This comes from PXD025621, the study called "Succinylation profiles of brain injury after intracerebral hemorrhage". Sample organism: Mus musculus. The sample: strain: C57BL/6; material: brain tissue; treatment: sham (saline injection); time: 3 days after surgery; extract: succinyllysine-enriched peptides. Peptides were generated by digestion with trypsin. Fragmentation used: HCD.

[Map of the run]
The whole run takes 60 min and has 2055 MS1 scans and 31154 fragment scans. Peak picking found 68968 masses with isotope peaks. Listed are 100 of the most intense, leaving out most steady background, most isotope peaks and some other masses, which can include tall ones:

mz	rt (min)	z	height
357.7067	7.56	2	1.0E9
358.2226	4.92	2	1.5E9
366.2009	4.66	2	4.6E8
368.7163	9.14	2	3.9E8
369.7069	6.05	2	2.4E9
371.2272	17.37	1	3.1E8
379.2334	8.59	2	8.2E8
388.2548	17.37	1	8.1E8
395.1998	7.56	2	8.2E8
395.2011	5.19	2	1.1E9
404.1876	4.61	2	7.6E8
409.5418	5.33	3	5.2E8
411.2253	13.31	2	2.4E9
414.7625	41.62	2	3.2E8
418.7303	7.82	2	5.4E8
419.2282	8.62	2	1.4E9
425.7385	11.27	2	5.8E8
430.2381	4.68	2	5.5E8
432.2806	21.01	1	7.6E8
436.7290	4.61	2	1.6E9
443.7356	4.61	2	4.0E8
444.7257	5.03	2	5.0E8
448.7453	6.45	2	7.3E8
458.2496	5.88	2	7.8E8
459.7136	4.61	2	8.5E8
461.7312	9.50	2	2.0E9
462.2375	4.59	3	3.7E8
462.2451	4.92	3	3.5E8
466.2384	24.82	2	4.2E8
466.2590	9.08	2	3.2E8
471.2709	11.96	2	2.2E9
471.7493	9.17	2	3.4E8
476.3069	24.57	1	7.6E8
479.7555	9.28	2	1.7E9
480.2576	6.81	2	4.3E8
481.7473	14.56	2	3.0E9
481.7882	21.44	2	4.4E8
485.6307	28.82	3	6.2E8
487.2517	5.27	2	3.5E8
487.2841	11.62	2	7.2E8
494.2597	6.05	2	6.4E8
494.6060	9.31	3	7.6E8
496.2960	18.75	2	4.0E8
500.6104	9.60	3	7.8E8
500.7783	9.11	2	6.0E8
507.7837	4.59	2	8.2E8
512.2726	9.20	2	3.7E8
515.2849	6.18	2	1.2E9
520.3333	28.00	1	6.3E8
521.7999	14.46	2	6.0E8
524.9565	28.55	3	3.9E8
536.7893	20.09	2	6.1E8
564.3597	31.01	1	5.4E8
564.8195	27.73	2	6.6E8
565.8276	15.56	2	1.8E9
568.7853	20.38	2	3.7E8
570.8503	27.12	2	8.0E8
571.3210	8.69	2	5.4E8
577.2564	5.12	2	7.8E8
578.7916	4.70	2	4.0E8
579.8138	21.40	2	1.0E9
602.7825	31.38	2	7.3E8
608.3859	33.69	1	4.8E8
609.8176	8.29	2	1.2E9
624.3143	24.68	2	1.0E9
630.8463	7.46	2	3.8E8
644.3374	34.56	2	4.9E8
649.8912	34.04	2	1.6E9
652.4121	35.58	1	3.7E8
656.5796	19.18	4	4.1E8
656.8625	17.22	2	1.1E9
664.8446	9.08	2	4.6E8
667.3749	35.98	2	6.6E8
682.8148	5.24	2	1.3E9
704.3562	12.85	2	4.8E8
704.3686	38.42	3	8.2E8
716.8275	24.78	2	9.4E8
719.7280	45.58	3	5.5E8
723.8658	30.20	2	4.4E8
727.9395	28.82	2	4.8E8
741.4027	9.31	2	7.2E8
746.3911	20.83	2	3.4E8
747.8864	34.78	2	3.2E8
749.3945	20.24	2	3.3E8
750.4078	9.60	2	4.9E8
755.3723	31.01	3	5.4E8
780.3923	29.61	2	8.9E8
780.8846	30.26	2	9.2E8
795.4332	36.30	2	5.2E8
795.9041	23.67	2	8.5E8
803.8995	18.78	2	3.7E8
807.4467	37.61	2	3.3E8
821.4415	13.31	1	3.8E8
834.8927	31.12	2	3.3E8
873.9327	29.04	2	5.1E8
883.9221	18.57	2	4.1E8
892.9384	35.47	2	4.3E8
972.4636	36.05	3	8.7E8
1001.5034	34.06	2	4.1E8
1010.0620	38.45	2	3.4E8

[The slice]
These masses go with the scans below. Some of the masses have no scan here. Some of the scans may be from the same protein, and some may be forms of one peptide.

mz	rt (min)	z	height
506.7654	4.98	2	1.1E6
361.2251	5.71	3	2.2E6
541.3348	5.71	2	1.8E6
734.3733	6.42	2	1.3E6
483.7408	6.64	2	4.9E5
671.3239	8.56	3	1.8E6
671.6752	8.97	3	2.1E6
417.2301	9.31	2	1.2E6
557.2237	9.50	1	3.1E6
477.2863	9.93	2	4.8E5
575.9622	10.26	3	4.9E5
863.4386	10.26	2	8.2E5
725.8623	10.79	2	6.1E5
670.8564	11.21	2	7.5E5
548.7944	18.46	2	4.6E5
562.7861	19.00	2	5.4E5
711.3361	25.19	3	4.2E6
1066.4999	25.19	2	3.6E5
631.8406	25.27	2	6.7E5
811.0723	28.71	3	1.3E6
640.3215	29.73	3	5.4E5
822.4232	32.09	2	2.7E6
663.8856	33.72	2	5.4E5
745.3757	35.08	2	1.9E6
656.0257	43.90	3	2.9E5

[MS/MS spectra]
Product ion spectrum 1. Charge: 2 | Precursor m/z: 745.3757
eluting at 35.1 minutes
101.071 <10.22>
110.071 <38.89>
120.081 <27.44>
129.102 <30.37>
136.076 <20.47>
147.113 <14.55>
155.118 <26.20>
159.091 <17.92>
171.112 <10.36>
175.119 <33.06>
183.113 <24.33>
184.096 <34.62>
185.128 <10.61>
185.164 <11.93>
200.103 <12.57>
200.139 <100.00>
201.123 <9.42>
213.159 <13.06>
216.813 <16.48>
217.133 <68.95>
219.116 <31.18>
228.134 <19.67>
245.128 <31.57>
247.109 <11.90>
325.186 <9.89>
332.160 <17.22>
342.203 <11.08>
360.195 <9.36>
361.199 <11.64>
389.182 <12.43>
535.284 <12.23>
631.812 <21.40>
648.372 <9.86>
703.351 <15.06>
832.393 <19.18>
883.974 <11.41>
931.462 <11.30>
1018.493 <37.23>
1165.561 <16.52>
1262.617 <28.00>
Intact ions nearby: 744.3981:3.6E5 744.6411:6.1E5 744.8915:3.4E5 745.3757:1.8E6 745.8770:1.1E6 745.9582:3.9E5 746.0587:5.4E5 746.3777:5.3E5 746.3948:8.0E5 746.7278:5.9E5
Labelled peaks:
175.119 → y1 +R
361.199 → y2 +W
703.351 → y4 +NK(succ)
832.393 → y5 +E
931.462 → y6 +V
1018.493 → y7 +S
1165.561 → y8 +F
1262.617 → y9 +P
631.812 → y9++
228.134 → b2 +NL
325.186 → b3 +P
200.139 → a2
217.133 → int PF-CO
245.128 → int PF
332.160 → int PFS
120.081 → immonium F
159.091 → immonium W
Proposed sequence: NLPFSVENK(succ)WR
Reliability: 99%
Competing matches: none found
From: Cytochrome c oxidase subunit 7C, mitochondrial (Cox7c, P17665)

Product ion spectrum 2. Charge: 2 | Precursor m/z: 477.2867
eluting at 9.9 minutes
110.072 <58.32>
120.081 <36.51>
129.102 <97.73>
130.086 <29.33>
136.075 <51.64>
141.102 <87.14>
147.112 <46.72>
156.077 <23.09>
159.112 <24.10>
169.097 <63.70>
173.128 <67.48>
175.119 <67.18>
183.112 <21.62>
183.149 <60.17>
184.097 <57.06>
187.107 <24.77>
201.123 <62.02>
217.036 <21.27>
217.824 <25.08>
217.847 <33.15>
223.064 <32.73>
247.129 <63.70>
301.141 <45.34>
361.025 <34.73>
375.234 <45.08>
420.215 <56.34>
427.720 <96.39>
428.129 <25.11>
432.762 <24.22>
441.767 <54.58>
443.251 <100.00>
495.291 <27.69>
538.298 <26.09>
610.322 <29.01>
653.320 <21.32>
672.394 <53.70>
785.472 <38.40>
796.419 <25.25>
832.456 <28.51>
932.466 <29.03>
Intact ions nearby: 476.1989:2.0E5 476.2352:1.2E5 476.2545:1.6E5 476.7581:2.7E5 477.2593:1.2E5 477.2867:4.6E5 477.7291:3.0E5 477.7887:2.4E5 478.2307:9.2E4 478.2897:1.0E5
Labelled peaks:
147.112 → y1 +K
672.394 → y5
785.472 → y6 +L
441.767 → y7++ +P
169.097 → b2 +AP
129.102 → y1-H2O
130.086 → y1-NH3
432.762 → y7-H2O++
141.102 → a2
443.251 → int LTK(succ)
Proposed sequence: APLTK(succ)PVK
Reliability: 80%
Competing matches: none found
From: Cell cycle exit and neuronal differentiation protein 1 (Cend1, Q9JKC6), if the peptide is right

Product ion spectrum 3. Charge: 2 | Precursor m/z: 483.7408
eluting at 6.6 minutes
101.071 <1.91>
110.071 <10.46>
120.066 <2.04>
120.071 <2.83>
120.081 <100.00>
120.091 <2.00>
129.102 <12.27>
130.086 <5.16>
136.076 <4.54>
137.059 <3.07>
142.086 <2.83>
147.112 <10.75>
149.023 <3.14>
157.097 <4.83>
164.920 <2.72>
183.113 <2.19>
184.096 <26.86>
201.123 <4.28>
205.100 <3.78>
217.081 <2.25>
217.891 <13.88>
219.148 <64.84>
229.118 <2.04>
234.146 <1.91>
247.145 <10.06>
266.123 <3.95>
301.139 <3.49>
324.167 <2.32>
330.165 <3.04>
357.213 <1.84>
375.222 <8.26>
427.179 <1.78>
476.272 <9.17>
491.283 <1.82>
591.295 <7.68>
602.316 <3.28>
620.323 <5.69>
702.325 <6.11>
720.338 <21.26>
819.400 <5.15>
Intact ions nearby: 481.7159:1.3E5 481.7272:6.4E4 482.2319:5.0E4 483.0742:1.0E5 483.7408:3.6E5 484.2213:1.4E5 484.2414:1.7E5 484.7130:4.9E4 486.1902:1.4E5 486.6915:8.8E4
Labelled peaks:
147.112 → y1 +K
375.222 → y2 +K(succ)
476.272 → y3 +T
591.295 → y4 +D
720.338 → y5 +E
819.400 → y6 +V
247.145 → b2 +FV
129.102 → y1-H2O
130.086 → y1-NH3
357.213 → y2-H2O
702.325 → y5-H2O
219.148 → a2
201.123 → int VE-CO
217.081 → int DT
229.118 → int VE
330.165 → int TK(succ)
120.081 → immonium F
Proposed sequence: FVEDTK(succ)K
Reliability: 99%
Competing matches: none found
From: Carbonyl reductase [NADPH] 1 (Cbr1, P48758)

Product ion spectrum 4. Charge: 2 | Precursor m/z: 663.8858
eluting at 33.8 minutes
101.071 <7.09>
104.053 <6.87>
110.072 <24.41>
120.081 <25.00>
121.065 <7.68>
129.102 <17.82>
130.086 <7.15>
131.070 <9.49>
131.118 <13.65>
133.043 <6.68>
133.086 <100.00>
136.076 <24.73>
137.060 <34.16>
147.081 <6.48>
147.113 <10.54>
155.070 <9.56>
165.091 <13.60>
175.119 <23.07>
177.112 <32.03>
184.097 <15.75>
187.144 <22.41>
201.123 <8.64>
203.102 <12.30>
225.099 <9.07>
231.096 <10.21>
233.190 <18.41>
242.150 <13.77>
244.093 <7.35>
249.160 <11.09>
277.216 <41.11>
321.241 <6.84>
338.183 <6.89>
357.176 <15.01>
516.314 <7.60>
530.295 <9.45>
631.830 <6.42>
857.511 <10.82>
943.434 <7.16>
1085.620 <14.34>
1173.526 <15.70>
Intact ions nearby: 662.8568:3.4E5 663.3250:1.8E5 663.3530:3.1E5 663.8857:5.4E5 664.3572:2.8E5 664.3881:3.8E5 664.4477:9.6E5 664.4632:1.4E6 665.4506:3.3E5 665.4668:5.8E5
Labelled peaks:
175.119 → y1 +R
516.314 → y3 +K(succ)I
857.511 → y6 +EVL
1085.620 → y8 +DI
242.150 → b2 +IQ
357.176 → b3 +D
101.071 → immonium Q
Proposed sequence: IQDIEVLK(succ)IR
Reliability: 90%
Competing matches: none found
From: Leucine-rich glioma-inactivated protein 1 (Lgi1, Q9JIA1)

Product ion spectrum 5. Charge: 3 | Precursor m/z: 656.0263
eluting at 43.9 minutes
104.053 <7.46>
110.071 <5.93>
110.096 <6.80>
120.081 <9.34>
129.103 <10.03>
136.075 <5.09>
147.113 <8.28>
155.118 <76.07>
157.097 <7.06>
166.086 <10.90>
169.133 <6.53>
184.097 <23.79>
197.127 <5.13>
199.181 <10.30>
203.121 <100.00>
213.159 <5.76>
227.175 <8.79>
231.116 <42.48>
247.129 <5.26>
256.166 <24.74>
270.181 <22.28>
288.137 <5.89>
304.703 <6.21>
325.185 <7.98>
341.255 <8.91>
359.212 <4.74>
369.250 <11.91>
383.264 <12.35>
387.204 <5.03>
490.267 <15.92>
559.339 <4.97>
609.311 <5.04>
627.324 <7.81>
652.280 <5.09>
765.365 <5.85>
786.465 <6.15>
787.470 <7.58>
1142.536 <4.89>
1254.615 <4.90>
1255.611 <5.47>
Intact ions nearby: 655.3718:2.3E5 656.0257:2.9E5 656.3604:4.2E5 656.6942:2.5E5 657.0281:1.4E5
Labelled peaks:
166.086 → y1 +F
490.267 → y5
627.324 → y6 +H
1254.615 → y11
231.116 → b2 +VM
387.204 → b4 +VG
203.121 → a2
359.212 → a4
256.166 → int VGV
270.181 → int GVI
288.137 → int MVG
325.185 → int PVGA
369.250 → int VGVI
383.264 → int GVII
104.053 → immonium M
110.071 → immonium H
120.081 → immonium F
136.075 → immonium Y
1255.611 → y11 isotope
Proposed sequence: VMVGVIILYDHVHPVGAF
Reliability: 90%
Competing matches: none found
From: CYFIP-related Rac1 interactor B (Cyrib, Q921M7) (or a close relative)

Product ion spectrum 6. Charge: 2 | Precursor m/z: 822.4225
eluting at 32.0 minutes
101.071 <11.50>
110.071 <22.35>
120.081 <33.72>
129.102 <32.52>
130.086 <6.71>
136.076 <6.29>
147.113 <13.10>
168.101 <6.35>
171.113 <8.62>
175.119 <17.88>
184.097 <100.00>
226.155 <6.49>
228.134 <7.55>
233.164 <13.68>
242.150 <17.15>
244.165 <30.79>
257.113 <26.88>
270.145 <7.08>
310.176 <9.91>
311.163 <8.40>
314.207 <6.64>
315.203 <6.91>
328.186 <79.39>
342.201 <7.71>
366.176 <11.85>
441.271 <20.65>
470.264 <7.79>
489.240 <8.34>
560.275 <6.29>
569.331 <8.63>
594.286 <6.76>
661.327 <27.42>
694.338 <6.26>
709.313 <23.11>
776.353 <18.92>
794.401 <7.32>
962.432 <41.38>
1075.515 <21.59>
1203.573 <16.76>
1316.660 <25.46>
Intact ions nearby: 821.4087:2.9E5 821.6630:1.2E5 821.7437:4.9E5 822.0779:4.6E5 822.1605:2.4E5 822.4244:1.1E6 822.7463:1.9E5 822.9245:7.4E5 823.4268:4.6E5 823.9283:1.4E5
Labelled peaks:
175.119 → y1 +R
489.240 → y4 +GQE
560.275 → y5 +A
661.327 → y6 +T
776.353 → y7 +D
962.432 → y8 +W
1075.515 → y9 +I
1203.573 → y10 +Q
1316.660 → y11 +L
328.186 → b2 +VK(succ)
441.271 → b3 +L
569.331 → b4 +Q
310.176 → b2-H2O
311.163 → b2-NH3
242.150 → int LQ
314.207 → int K(succ)L-CO
342.201 → int K(succ)L
470.264 → int K(succ)LQ
101.071 → immonium Q
Proposed sequence: VK(succ)LQIWDTAGQER
Reliability: 99%
Competing matches: none found
From: Ras-related protein Rab-3B (Rab3b, Q9CZT8) (or a close relative)

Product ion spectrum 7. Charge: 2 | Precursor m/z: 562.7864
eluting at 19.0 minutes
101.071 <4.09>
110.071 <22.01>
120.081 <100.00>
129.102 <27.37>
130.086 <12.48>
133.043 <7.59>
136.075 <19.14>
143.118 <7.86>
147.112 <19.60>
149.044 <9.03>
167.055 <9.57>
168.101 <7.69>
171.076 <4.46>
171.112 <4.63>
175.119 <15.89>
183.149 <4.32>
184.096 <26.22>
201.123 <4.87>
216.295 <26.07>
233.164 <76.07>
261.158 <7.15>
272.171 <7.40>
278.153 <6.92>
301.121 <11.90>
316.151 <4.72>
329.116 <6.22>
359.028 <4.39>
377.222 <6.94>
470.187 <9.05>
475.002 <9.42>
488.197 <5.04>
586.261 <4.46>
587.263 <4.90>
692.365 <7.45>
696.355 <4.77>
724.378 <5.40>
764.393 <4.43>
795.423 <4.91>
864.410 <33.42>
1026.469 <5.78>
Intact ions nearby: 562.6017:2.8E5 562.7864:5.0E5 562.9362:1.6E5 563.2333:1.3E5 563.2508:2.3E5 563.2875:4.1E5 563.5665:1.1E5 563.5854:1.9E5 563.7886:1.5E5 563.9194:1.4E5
Labelled peaks:
147.112 → y1 +K
278.153 → y2 +M
377.222 → y3 +V
692.365 → y5 +SK(succ)
864.410 → y7 +GD
261.158 → b2 +FI
129.102 → y1-H2O
130.086 → y1-NH3
233.164 → a2
143.118 → int IG-CO
171.112 → int IG
316.151 → int SK(succ)
488.197 → int GDSK(succ)
120.081 → immonium F
Proposed sequence: FIGDSK(succ)VMK
Reliability: 85%
Competing matches: none found
From: Leucine-rich glioma-inactivated protein 1 (Lgi1, Q9JIA1)

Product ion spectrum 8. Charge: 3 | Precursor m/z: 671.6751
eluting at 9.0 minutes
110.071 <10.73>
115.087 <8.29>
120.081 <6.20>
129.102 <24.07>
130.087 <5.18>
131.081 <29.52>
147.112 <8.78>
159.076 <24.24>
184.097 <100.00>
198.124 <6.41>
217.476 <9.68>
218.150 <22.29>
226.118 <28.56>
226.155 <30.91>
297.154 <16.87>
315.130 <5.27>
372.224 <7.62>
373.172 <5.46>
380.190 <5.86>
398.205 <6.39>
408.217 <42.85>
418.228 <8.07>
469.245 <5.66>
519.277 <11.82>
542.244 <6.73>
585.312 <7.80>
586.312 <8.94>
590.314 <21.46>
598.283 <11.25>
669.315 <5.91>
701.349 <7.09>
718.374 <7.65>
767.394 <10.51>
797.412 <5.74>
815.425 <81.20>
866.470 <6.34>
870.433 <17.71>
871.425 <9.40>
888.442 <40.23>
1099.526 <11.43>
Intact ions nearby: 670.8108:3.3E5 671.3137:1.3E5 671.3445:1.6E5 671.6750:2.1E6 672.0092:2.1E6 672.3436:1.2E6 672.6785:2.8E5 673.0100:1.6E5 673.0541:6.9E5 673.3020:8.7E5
Labelled peaks:
147.112 → y1 +K
218.150 → y2 +A
418.228 → y4 +AE
519.277 → y5 +T
590.314 → y6 +A
718.374 → y7 +Q
815.425 → y8 +P
408.217 → y8++
159.076 → b2 +SA
1099.526 → b10
129.102 → y1-H2O
130.087 → y1-NH3
701.349 → y7-NH3
797.412 → y8-H2O
315.130 → b4-H2O
131.081 → a2
198.124 → int PQ-CO
226.118 → int PQ
226.155 → int PK
297.154 → int PQA
373.172 → int ATAE
398.205 → int PQAT
542.244 → int PDTK(succ)
598.283 → int PQATAE
767.394 → int PKPDTK(succ)
Proposed sequence: SASSPKPDTK(succ)VPQATAEAK
Reliability: 95%
Competing matches: none found
From: Cell cycle exit and neuronal differentiation protein 1 (Cend1, Q9JKC6)

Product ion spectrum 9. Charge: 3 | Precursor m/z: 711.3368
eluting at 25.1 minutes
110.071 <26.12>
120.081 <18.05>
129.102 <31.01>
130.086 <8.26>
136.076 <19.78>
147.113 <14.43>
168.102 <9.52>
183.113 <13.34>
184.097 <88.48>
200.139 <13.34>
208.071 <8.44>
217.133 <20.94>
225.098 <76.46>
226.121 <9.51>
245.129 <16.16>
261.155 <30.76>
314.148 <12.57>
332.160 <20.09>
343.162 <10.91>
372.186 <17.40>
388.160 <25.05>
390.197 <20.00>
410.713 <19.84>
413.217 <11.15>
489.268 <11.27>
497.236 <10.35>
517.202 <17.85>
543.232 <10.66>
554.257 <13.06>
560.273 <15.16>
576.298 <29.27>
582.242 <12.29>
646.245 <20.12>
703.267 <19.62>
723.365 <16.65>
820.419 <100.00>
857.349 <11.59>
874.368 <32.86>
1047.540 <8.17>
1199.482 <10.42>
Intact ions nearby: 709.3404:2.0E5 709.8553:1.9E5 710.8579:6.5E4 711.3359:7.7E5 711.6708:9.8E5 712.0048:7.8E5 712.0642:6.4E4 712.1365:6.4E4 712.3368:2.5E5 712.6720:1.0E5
Labelled peaks:
147.113 → y1 +K
261.155 → y2 +N
390.197 → y3 +E
489.268 → y4 +V
576.298 → y5 +S
723.365 → y6 +F
820.419 → y7 +P
410.713 → y7++
1047.540 → y9 +NL
225.098 → b2 +SH
388.160 → b3 +Y
517.202 → b4 +E
646.245 → b5 +E
703.267 → b6 +G
857.349 → b8 +PG
543.232 → b9++ +K(succ)
129.102 → y1-H2O
130.086 → y1-NH3
372.186 → y3-H2O
217.133 → int PF-CO
245.129 → int PF
314.148 → int PFS-H2O
332.160 → int PFS
343.162 → int K(succ)N
497.236 → int PGK(succ)N
560.273 → int PFSVE
110.071 → immonium H
120.081 → immonium F
136.076 → immonium Y
Proposed sequence: SHYEEGPGK(succ)NLPFSVENK
Reliability: 99%
Competing matches: none found
From: Cytochrome c oxidase subunit 7C, mitochondrial (Cox7c, P17665)

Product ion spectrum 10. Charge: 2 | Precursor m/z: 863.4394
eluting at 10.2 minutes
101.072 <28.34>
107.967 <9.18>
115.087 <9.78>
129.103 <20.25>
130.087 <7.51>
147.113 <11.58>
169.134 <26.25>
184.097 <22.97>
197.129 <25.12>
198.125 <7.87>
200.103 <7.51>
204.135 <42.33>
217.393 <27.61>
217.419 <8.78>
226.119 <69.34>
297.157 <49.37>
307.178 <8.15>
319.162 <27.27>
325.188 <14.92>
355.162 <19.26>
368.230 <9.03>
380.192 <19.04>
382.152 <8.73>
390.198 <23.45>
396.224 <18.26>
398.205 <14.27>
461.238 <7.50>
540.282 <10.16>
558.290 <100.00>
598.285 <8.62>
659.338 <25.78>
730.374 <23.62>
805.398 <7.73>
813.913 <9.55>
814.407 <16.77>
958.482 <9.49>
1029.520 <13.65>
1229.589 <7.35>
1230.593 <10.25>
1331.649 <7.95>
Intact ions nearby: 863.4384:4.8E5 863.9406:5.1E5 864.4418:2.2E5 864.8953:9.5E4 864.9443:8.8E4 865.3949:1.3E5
Labelled peaks:
147.113 → y1 +K
204.135 → y2 +G
319.162 → y3 +D
390.198 → y4 +A
461.238 → y5 +A
558.290 → y6 +P
659.338 → y7 +T
730.374 → y8 +A
958.482 → y9 +K(succ)
1029.520 → y10 +A
1229.589 → y12 +AE
813.913 → y16++
197.129 → b2 +VP
325.188 → b3 +Q
396.224 → b4 +A
129.103 → y1-H2O
130.087 → y1-NH3
540.282 → y6-H2O
805.398 → y16-NH3++
307.178 → b3-H2O
169.134 → a2
368.230 → a4
198.125 → int PQ-CO
200.103 → int QA
226.119 → int PQ
297.157 → int PQA
355.162 → int PAAD
398.205 → int PQAT
598.285 → int PQATAE
101.072 → immonium Q
1230.593 → y12 isotope
Proposed sequence: VPQATAEAK(succ)ATPAADGK
Reliability: 99%
Competing matches: none found
From: Cell cycle exit and neuronal differentiation protein 1 (Cend1, Q9JKC6)

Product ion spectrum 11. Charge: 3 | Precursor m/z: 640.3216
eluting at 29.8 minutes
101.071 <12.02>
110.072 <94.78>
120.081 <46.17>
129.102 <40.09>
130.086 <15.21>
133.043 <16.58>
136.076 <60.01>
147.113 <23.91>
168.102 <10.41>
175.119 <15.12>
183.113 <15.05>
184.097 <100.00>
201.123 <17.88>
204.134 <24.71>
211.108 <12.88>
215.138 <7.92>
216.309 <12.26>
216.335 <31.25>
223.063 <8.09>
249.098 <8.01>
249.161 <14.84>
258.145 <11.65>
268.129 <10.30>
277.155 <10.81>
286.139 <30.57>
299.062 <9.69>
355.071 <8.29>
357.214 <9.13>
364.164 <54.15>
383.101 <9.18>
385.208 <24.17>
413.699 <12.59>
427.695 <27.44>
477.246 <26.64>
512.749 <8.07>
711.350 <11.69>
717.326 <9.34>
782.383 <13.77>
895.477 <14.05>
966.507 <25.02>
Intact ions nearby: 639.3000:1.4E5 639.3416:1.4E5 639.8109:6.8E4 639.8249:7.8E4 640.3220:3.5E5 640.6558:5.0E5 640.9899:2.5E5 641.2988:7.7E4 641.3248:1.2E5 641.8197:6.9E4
Labelled peaks:
147.113 → y1 +K
204.134 → y2 +G
364.164 → y3 +C(cam)
477.246 → y4 +L
711.350 → y6 +AY
782.383 → y7 +A
895.477 → y8 +L
966.507 → y9 +A
286.139 → b2 +K(succ)G
385.208 → b3 +V
717.326 → b6 +TAC(cam)
427.695 → b7++ +H
512.749 → b9++ +VA
129.102 → y1-H2O
130.086 → y1-NH3
268.129 → b2-H2O
201.123 → a1
258.145 → a2
357.214 → a3
249.161 → int YL-CO
277.155 → int YL
110.072 → immonium H
133.043 → immonium C(cam)
136.076 → immonium Y
Proposed sequence: K(succ)GVTAC(cam)HVALAAYLC(cam)GK
Reliability: 90%
Competing matches: none found
From: Thiosulfate sulfurtransferase (Tst, P52196)

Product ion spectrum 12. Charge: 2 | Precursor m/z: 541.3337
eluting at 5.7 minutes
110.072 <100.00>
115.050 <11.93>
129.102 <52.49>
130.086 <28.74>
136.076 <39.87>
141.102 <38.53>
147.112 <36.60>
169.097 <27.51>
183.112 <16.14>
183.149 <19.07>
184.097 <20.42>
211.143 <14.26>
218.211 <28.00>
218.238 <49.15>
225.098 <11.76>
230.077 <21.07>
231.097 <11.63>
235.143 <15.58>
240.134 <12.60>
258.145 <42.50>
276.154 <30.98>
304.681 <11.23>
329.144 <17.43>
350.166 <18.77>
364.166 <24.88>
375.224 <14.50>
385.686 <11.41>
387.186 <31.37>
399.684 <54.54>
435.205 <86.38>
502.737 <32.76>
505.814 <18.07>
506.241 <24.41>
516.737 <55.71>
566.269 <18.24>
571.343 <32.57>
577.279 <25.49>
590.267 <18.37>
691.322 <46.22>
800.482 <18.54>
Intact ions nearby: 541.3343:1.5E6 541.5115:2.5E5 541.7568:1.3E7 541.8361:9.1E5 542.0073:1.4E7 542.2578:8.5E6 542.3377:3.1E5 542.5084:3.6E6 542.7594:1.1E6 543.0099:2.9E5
Labelled peaks:
147.112 → y1 +K
375.224 → y2 +K(succ)
571.343 → y4 +PV
800.482 → y6 +TK
505.814 → y8++ +PL
169.097 → b2 +AP
129.102 → y1-H2O
130.086 → y1-NH3
141.102 → a2
Proposed sequence: APLTKPVK(succ)K
Reliability: 99%
Competing matches: none found
From: Cell cycle exit and neuronal differentiation protein 1 (Cend1, Q9JKC6)

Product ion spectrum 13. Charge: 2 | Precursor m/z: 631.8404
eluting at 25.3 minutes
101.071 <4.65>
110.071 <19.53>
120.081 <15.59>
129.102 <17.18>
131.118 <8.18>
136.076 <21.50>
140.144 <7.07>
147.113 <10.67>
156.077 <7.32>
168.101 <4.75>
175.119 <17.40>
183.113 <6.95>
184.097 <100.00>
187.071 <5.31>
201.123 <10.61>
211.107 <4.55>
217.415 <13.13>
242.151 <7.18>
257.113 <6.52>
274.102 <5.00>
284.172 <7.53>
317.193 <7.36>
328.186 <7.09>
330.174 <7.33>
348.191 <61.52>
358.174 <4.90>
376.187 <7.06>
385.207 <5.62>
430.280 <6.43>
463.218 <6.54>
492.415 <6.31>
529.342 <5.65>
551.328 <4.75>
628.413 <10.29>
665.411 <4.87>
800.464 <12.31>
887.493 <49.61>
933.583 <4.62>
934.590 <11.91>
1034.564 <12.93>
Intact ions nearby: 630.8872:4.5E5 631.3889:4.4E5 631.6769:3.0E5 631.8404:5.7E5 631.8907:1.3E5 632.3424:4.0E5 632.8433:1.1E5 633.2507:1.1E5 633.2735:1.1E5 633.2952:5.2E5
Labelled peaks:
175.119 → y1 +R
317.193 → y3 +AA
430.280 → y4 +L
529.342 → y5 +V
628.413 → y6 +V
800.464 → y8 +GD
887.493 → y9 +S
1034.564 → y10 +F
376.187 → b2 +K(succ)F
463.218 → b3 +S
358.174 → b2-H2O
201.123 → a1
348.191 → a2
120.081 → immonium F
Proposed sequence: K(succ)FSGDVVLAAR
Reliability: 99%
Competing matches: none found
From: Carbonyl reductase [NADPH] 1 (Cbr1, P48758)

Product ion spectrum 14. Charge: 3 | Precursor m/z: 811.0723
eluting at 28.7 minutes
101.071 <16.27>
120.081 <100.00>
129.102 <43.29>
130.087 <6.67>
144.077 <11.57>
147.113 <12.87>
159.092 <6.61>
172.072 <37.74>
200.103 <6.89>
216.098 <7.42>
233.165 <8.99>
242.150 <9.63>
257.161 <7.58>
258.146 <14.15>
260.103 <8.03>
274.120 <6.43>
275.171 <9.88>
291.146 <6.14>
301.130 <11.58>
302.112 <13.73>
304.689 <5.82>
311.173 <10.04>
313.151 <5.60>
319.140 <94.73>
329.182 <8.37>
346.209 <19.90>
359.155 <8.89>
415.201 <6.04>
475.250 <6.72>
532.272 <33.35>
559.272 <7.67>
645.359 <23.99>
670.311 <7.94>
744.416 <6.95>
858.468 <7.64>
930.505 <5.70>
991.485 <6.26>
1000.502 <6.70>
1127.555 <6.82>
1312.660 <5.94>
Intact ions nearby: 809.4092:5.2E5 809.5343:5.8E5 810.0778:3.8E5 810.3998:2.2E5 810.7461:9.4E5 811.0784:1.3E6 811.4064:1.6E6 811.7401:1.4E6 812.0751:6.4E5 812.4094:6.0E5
Labelled peaks: none
Proposed sequence: no confident match

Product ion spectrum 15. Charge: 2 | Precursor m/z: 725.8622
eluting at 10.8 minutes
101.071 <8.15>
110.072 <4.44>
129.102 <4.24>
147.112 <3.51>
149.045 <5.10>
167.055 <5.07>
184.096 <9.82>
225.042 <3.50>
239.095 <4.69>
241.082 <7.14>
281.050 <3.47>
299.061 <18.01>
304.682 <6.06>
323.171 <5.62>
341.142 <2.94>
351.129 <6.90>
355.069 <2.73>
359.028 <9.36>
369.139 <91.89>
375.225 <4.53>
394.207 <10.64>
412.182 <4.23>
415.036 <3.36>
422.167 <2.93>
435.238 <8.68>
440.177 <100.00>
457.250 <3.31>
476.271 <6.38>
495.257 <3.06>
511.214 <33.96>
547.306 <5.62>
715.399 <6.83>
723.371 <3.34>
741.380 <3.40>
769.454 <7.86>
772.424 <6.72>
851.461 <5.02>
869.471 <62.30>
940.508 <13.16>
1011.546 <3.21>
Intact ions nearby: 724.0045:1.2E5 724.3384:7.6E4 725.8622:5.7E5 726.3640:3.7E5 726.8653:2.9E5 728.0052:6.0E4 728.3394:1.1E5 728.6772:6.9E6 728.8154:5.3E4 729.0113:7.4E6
Labelled peaks:
147.112 → y1 +K
375.225 → y2 +K(succ)
476.271 → y3 +T
547.306 → y4 +A
715.399 → y6 +PA
772.424 → y7 +G
869.471 → y8 +P
435.238 → y8++
940.508 → y9 +A
1011.546 → y10 +A
241.082 → b2 +(pyro)-QE
369.139 → b3 +Q
440.177 → b4 +A
511.214 → b5 +A
129.102 → y1-H2O
851.461 → y8-H2O
351.129 → b3-H2O
422.167 → b4-H2O
341.142 → a3
412.182 → a4
323.171 → int APGP
394.207 → int PGPAA
495.257 → int PGPAAT
101.071 → immonium Q
Proposed sequence: (pyro)-QEQAAAPGPAATK(succ)K
Reliability: 99%
Competing matches: none found
From: Cell cycle exit and neuronal differentiation protein 1 (Cend1, Q9JKC6)

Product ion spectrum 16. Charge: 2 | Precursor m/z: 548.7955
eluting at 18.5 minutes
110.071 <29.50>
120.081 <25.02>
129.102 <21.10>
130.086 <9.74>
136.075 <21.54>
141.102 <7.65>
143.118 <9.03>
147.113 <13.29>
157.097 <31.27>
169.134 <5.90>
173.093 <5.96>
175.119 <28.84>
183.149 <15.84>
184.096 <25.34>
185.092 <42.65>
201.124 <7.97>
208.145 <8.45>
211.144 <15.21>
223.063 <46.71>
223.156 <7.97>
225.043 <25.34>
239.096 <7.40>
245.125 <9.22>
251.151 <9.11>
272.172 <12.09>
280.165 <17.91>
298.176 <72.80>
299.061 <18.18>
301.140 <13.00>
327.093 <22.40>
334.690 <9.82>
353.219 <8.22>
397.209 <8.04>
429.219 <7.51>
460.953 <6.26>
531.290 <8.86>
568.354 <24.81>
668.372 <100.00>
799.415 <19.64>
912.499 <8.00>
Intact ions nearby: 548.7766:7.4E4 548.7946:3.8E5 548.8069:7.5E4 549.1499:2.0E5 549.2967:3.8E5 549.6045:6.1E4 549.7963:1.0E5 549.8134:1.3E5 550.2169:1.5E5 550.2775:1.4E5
Labelled peaks:
175.119 → y1 +R
272.172 → y2 +P
668.372 → y5 +PAK(succ)
334.690 → y5++
799.415 → y6 +M
912.499 → y7 +L
185.092 → b2 +SP
298.176 → b3 +L
429.219 → b4 +M
280.165 → b3-H2O
157.097 → a2
183.149 → int PL-CO
211.144 → int PL
397.209 → int PAK(succ)
Proposed sequence: SPLMPAK(succ)PR
Reliability: 99%
Competing matches: none found
From: Myelin-associated oligodendrocyte basic protein (Mobp, Q9D2P8)

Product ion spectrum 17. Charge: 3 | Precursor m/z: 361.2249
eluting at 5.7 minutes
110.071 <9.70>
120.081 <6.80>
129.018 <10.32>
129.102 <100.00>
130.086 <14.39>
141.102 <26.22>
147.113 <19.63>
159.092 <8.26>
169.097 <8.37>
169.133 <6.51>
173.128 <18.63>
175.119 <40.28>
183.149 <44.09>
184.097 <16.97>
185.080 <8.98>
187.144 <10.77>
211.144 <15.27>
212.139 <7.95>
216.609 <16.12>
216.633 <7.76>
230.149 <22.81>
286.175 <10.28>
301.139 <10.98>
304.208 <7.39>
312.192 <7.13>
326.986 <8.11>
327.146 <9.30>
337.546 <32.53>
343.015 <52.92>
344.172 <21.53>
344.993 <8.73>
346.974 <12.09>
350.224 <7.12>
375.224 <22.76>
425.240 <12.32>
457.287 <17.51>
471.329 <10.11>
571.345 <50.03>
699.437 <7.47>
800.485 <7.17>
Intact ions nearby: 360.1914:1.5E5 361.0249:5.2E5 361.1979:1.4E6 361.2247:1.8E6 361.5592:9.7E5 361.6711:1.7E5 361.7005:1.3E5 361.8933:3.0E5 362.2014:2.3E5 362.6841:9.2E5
The same neutral mass as scan 12, at another charge and at about the same time. Recurring here: scan 12's b2, y1, y2, y4 and y6.
Labelled peaks:
147.113 → y1 +K
375.224 → y2 +K(succ)
571.345 → y4 +PV
286.175 → y4++
699.437 → y5 +K
350.224 → y5++
800.485 → y6 +T
457.287 → y7++ +L
337.546 → y8+++ +P
169.097 → b2 +AP
129.102 → y1-H2O
130.086 → y1-NH3
141.102 → a2
312.192 → int PLT
425.240 → int PVK(succ)
Proposed sequence: APLTKPVK(succ)K
Reliability: 99%
Competing matches: none found
From: Cell cycle exit and neuronal differentiation protein 1 (Cend1, Q9JKC6)

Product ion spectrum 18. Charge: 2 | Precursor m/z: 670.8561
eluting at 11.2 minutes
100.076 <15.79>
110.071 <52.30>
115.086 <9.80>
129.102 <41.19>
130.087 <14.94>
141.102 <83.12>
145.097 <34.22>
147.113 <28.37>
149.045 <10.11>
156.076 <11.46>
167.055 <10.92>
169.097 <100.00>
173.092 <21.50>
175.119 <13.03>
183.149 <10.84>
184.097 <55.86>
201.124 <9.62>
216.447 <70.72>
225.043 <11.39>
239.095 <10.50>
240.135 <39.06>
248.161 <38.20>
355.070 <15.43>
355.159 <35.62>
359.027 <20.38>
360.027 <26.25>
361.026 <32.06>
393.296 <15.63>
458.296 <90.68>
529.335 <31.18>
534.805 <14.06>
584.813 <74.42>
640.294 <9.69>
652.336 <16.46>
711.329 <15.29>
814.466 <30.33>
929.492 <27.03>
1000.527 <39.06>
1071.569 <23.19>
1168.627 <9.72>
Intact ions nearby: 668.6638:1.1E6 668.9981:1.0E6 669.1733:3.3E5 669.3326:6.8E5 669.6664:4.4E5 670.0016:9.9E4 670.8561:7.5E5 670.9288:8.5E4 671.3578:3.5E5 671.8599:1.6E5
Labelled peaks:
147.113 → y1 +K
248.161 → y2 +T
458.296 → y4 +PL
529.335 → y5 +A
814.466 → y7 +GK(succ)
929.492 → y8 +D
1000.527 → y9 +A
1071.569 → y10 +A
1168.627 → y11 +P
584.813 → y11++
173.092 → b2 +AT
129.102 → y1-H2O
130.087 → y1-NH3
145.097 → a2
240.135 → int PAA
355.159 → int PAAD
640.294 → int PAADGK(succ)
Proposed sequence: ATPAADGK(succ)APLTK
Reliability: 90%
Competing matches: none found
From: Cell cycle exit and neuronal differentiation protein 1 (Cend1, Q9JKC6)

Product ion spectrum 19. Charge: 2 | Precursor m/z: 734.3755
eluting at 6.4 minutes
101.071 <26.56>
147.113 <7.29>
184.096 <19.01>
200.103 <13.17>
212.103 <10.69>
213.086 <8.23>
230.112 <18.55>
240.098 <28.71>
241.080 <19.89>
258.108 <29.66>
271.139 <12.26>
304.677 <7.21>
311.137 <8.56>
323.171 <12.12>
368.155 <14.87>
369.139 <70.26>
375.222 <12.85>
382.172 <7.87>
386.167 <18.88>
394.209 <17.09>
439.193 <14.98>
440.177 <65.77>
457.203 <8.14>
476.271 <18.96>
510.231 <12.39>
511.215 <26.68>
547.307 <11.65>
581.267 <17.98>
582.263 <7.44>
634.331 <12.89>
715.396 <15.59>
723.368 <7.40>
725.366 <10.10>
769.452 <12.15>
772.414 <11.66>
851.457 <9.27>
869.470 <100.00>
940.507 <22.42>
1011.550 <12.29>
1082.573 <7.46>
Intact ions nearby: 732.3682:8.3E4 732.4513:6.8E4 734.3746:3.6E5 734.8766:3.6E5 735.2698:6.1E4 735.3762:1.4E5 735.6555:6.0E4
Compared with scan 15, the neutral mass is about 17.03 Da heavier. The peaks in common include that scan's y2, y3, y4, y6, y7, y8, y9 and y10. Moved by the same mass: that scan's b2 to 258.108, b3 to 386.167, b4 to 457.203.
Labelled peaks:
147.113 → y1 +K
375.222 → y2 +K(succ)
476.271 → y3 +T
547.307 → y4 +A
715.396 → y6 +PA
772.414 → y7 +G
869.470 → y8 +P
940.507 → y9 +A
1011.550 → y10 +A
1082.573 → y11 +A
258.108 → b2 +QE
386.167 → b3 +Q
457.203 → b4 +A
851.457 → y8-H2O
240.098 → b2-H2O
241.080 → b2-NH3
368.155 → b3-H2O
369.139 → b3-NH3
439.193 → b4-H2O
440.177 → b4-NH3
510.231 → b5-H2O
511.215 → b5-NH3
581.267 → b6-H2O
101.071 → a1
230.112 → a2
725.366 → prec-H2O++
200.103 → int QA
271.139 → int QAA
323.171 → int APGP
394.209 → int PGPAA
Proposed sequence: QEQAAAPGPAATK(succ)K
Reliability: 98%
Competing matches: none found
From: Cell cycle exit and neuronal differentiation protein 1 (Cend1, Q9JKC6)

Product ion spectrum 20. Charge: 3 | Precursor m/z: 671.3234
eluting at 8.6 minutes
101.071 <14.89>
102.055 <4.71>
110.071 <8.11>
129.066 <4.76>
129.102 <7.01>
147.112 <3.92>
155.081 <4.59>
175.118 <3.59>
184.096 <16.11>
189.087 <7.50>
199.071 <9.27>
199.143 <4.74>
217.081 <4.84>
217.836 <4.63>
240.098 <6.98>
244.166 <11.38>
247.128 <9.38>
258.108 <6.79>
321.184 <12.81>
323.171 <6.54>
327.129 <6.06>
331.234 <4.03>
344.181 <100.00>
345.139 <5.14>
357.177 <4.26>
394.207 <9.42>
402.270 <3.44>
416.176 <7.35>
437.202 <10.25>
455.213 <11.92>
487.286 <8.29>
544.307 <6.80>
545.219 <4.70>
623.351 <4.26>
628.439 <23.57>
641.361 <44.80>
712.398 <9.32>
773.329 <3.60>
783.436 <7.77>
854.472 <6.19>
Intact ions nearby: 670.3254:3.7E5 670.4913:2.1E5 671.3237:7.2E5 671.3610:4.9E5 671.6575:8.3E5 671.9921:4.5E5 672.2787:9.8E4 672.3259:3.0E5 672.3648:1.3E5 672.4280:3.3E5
Labelled peaks:
147.112 → y1 +K
487.286 → y5
544.307 → y6 +G
641.361 → y7 +P
321.184 → y7++
712.398 → y8 +A
783.436 → y9 +A
854.472 → y10 +A
217.081 → b2 +DT
345.139 → b3 +Q
416.176 → b4 +A
545.219 → b5 +E
773.329 → b6 +K(succ)
129.102 → y1-H2O
623.351 → y7-H2O
199.071 → b2-H2O
327.129 → b3-H2O
189.087 → a2
323.171 → int APGP
394.207 → int PGPAA
101.071 → immonium Q
102.055 → immonium E
Proposed sequence: DTQAEK(succ)QEQAAAPGPAATK
Reliability: 99%
Competing matches: none found
From: Cell cycle exit and neuronal differentiation protein 1 (Cend1, Q9JKC6)

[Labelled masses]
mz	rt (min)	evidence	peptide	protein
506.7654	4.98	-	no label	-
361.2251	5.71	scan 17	APLTKPVK(succ)K	Cend1
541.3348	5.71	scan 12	APLTKPVK(succ)K	Cend1
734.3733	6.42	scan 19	QEQAAAPGPAATK(succ)K	Cend1
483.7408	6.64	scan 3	FVEDTK(succ)K	Cbr1
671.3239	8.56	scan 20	DTQAEK(succ)QEQAAAPGPAATK	Cend1
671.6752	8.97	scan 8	SASSPKPDTK(succ)VPQATAEAK	Cend1
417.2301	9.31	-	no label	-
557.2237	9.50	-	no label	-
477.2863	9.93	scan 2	APLTK(succ)PVK (uncertain)	Cend1, if the peptide is right
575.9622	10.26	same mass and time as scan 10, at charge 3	VPQATAEAK(succ)ATPAADGK	Cend1
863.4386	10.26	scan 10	VPQATAEAK(succ)ATPAADGK	Cend1
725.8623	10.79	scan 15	(pyro)-QEQAAAPGPAATK(succ)K	Cend1
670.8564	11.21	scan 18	ATPAADGK(succ)APLTK	Cend1
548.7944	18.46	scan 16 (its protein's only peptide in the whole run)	SPLMPAK(succ)PR	Mobp (rests on one peptide)
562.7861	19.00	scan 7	FIGDSK(succ)VMK	Lgi1
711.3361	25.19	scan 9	SHYEEGPGK(succ)NLPFSVENK	Cox7c
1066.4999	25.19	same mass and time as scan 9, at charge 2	SHYEEGPGK(succ)NLPFSVENK	Cox7c
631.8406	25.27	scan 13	K(succ)FSGDVVLAAR	Cbr1
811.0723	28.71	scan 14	no label	-
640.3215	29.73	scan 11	K(succ)GVTAC(cam)HVALAAYLC(cam)GK	Tst
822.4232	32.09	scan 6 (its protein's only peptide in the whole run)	VK(succ)LQIWDTAGQER	Rab3b (or a close relative) (rests on one peptide)
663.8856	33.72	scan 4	IQDIEVLK(succ)IR	Lgi1
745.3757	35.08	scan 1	NLPFSVENK(succ)WR	Cox7c
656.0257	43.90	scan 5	VMVGVIILYDHVHPVGAF	Cyrib (or a close relative)

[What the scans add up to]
- Scans 1 and 9: 2 peptides of Cytochrome c oxidase subunit 7C, mitochondrial (Cox7c, P17665). These scans cover residues 17-36 of its 63 residues.
- Scans 3 and 13: 2 peptides of Carbonyl reductase [NADPH] 1 (Cbr1, P48758). These scans cover residues 28-38 and 175-181 of its 277 residues.
- Scans 4 and 7: 2 peptides of Leucine-rich glioma-inactivated protein 1 (Lgi1, Q9JIA1). These scans cover residues 321-330 and 451-459 of its 557 residues.
- Scans 8, 10, 12, 15, 17, 18, 19 and 20: 6 peptides of Cell cycle exit and neuronal differentiation protein 1 (Cend1, Q9JKC6). These scans cover residues 7-62 of its 149 residues. Scan 2 may belong here too.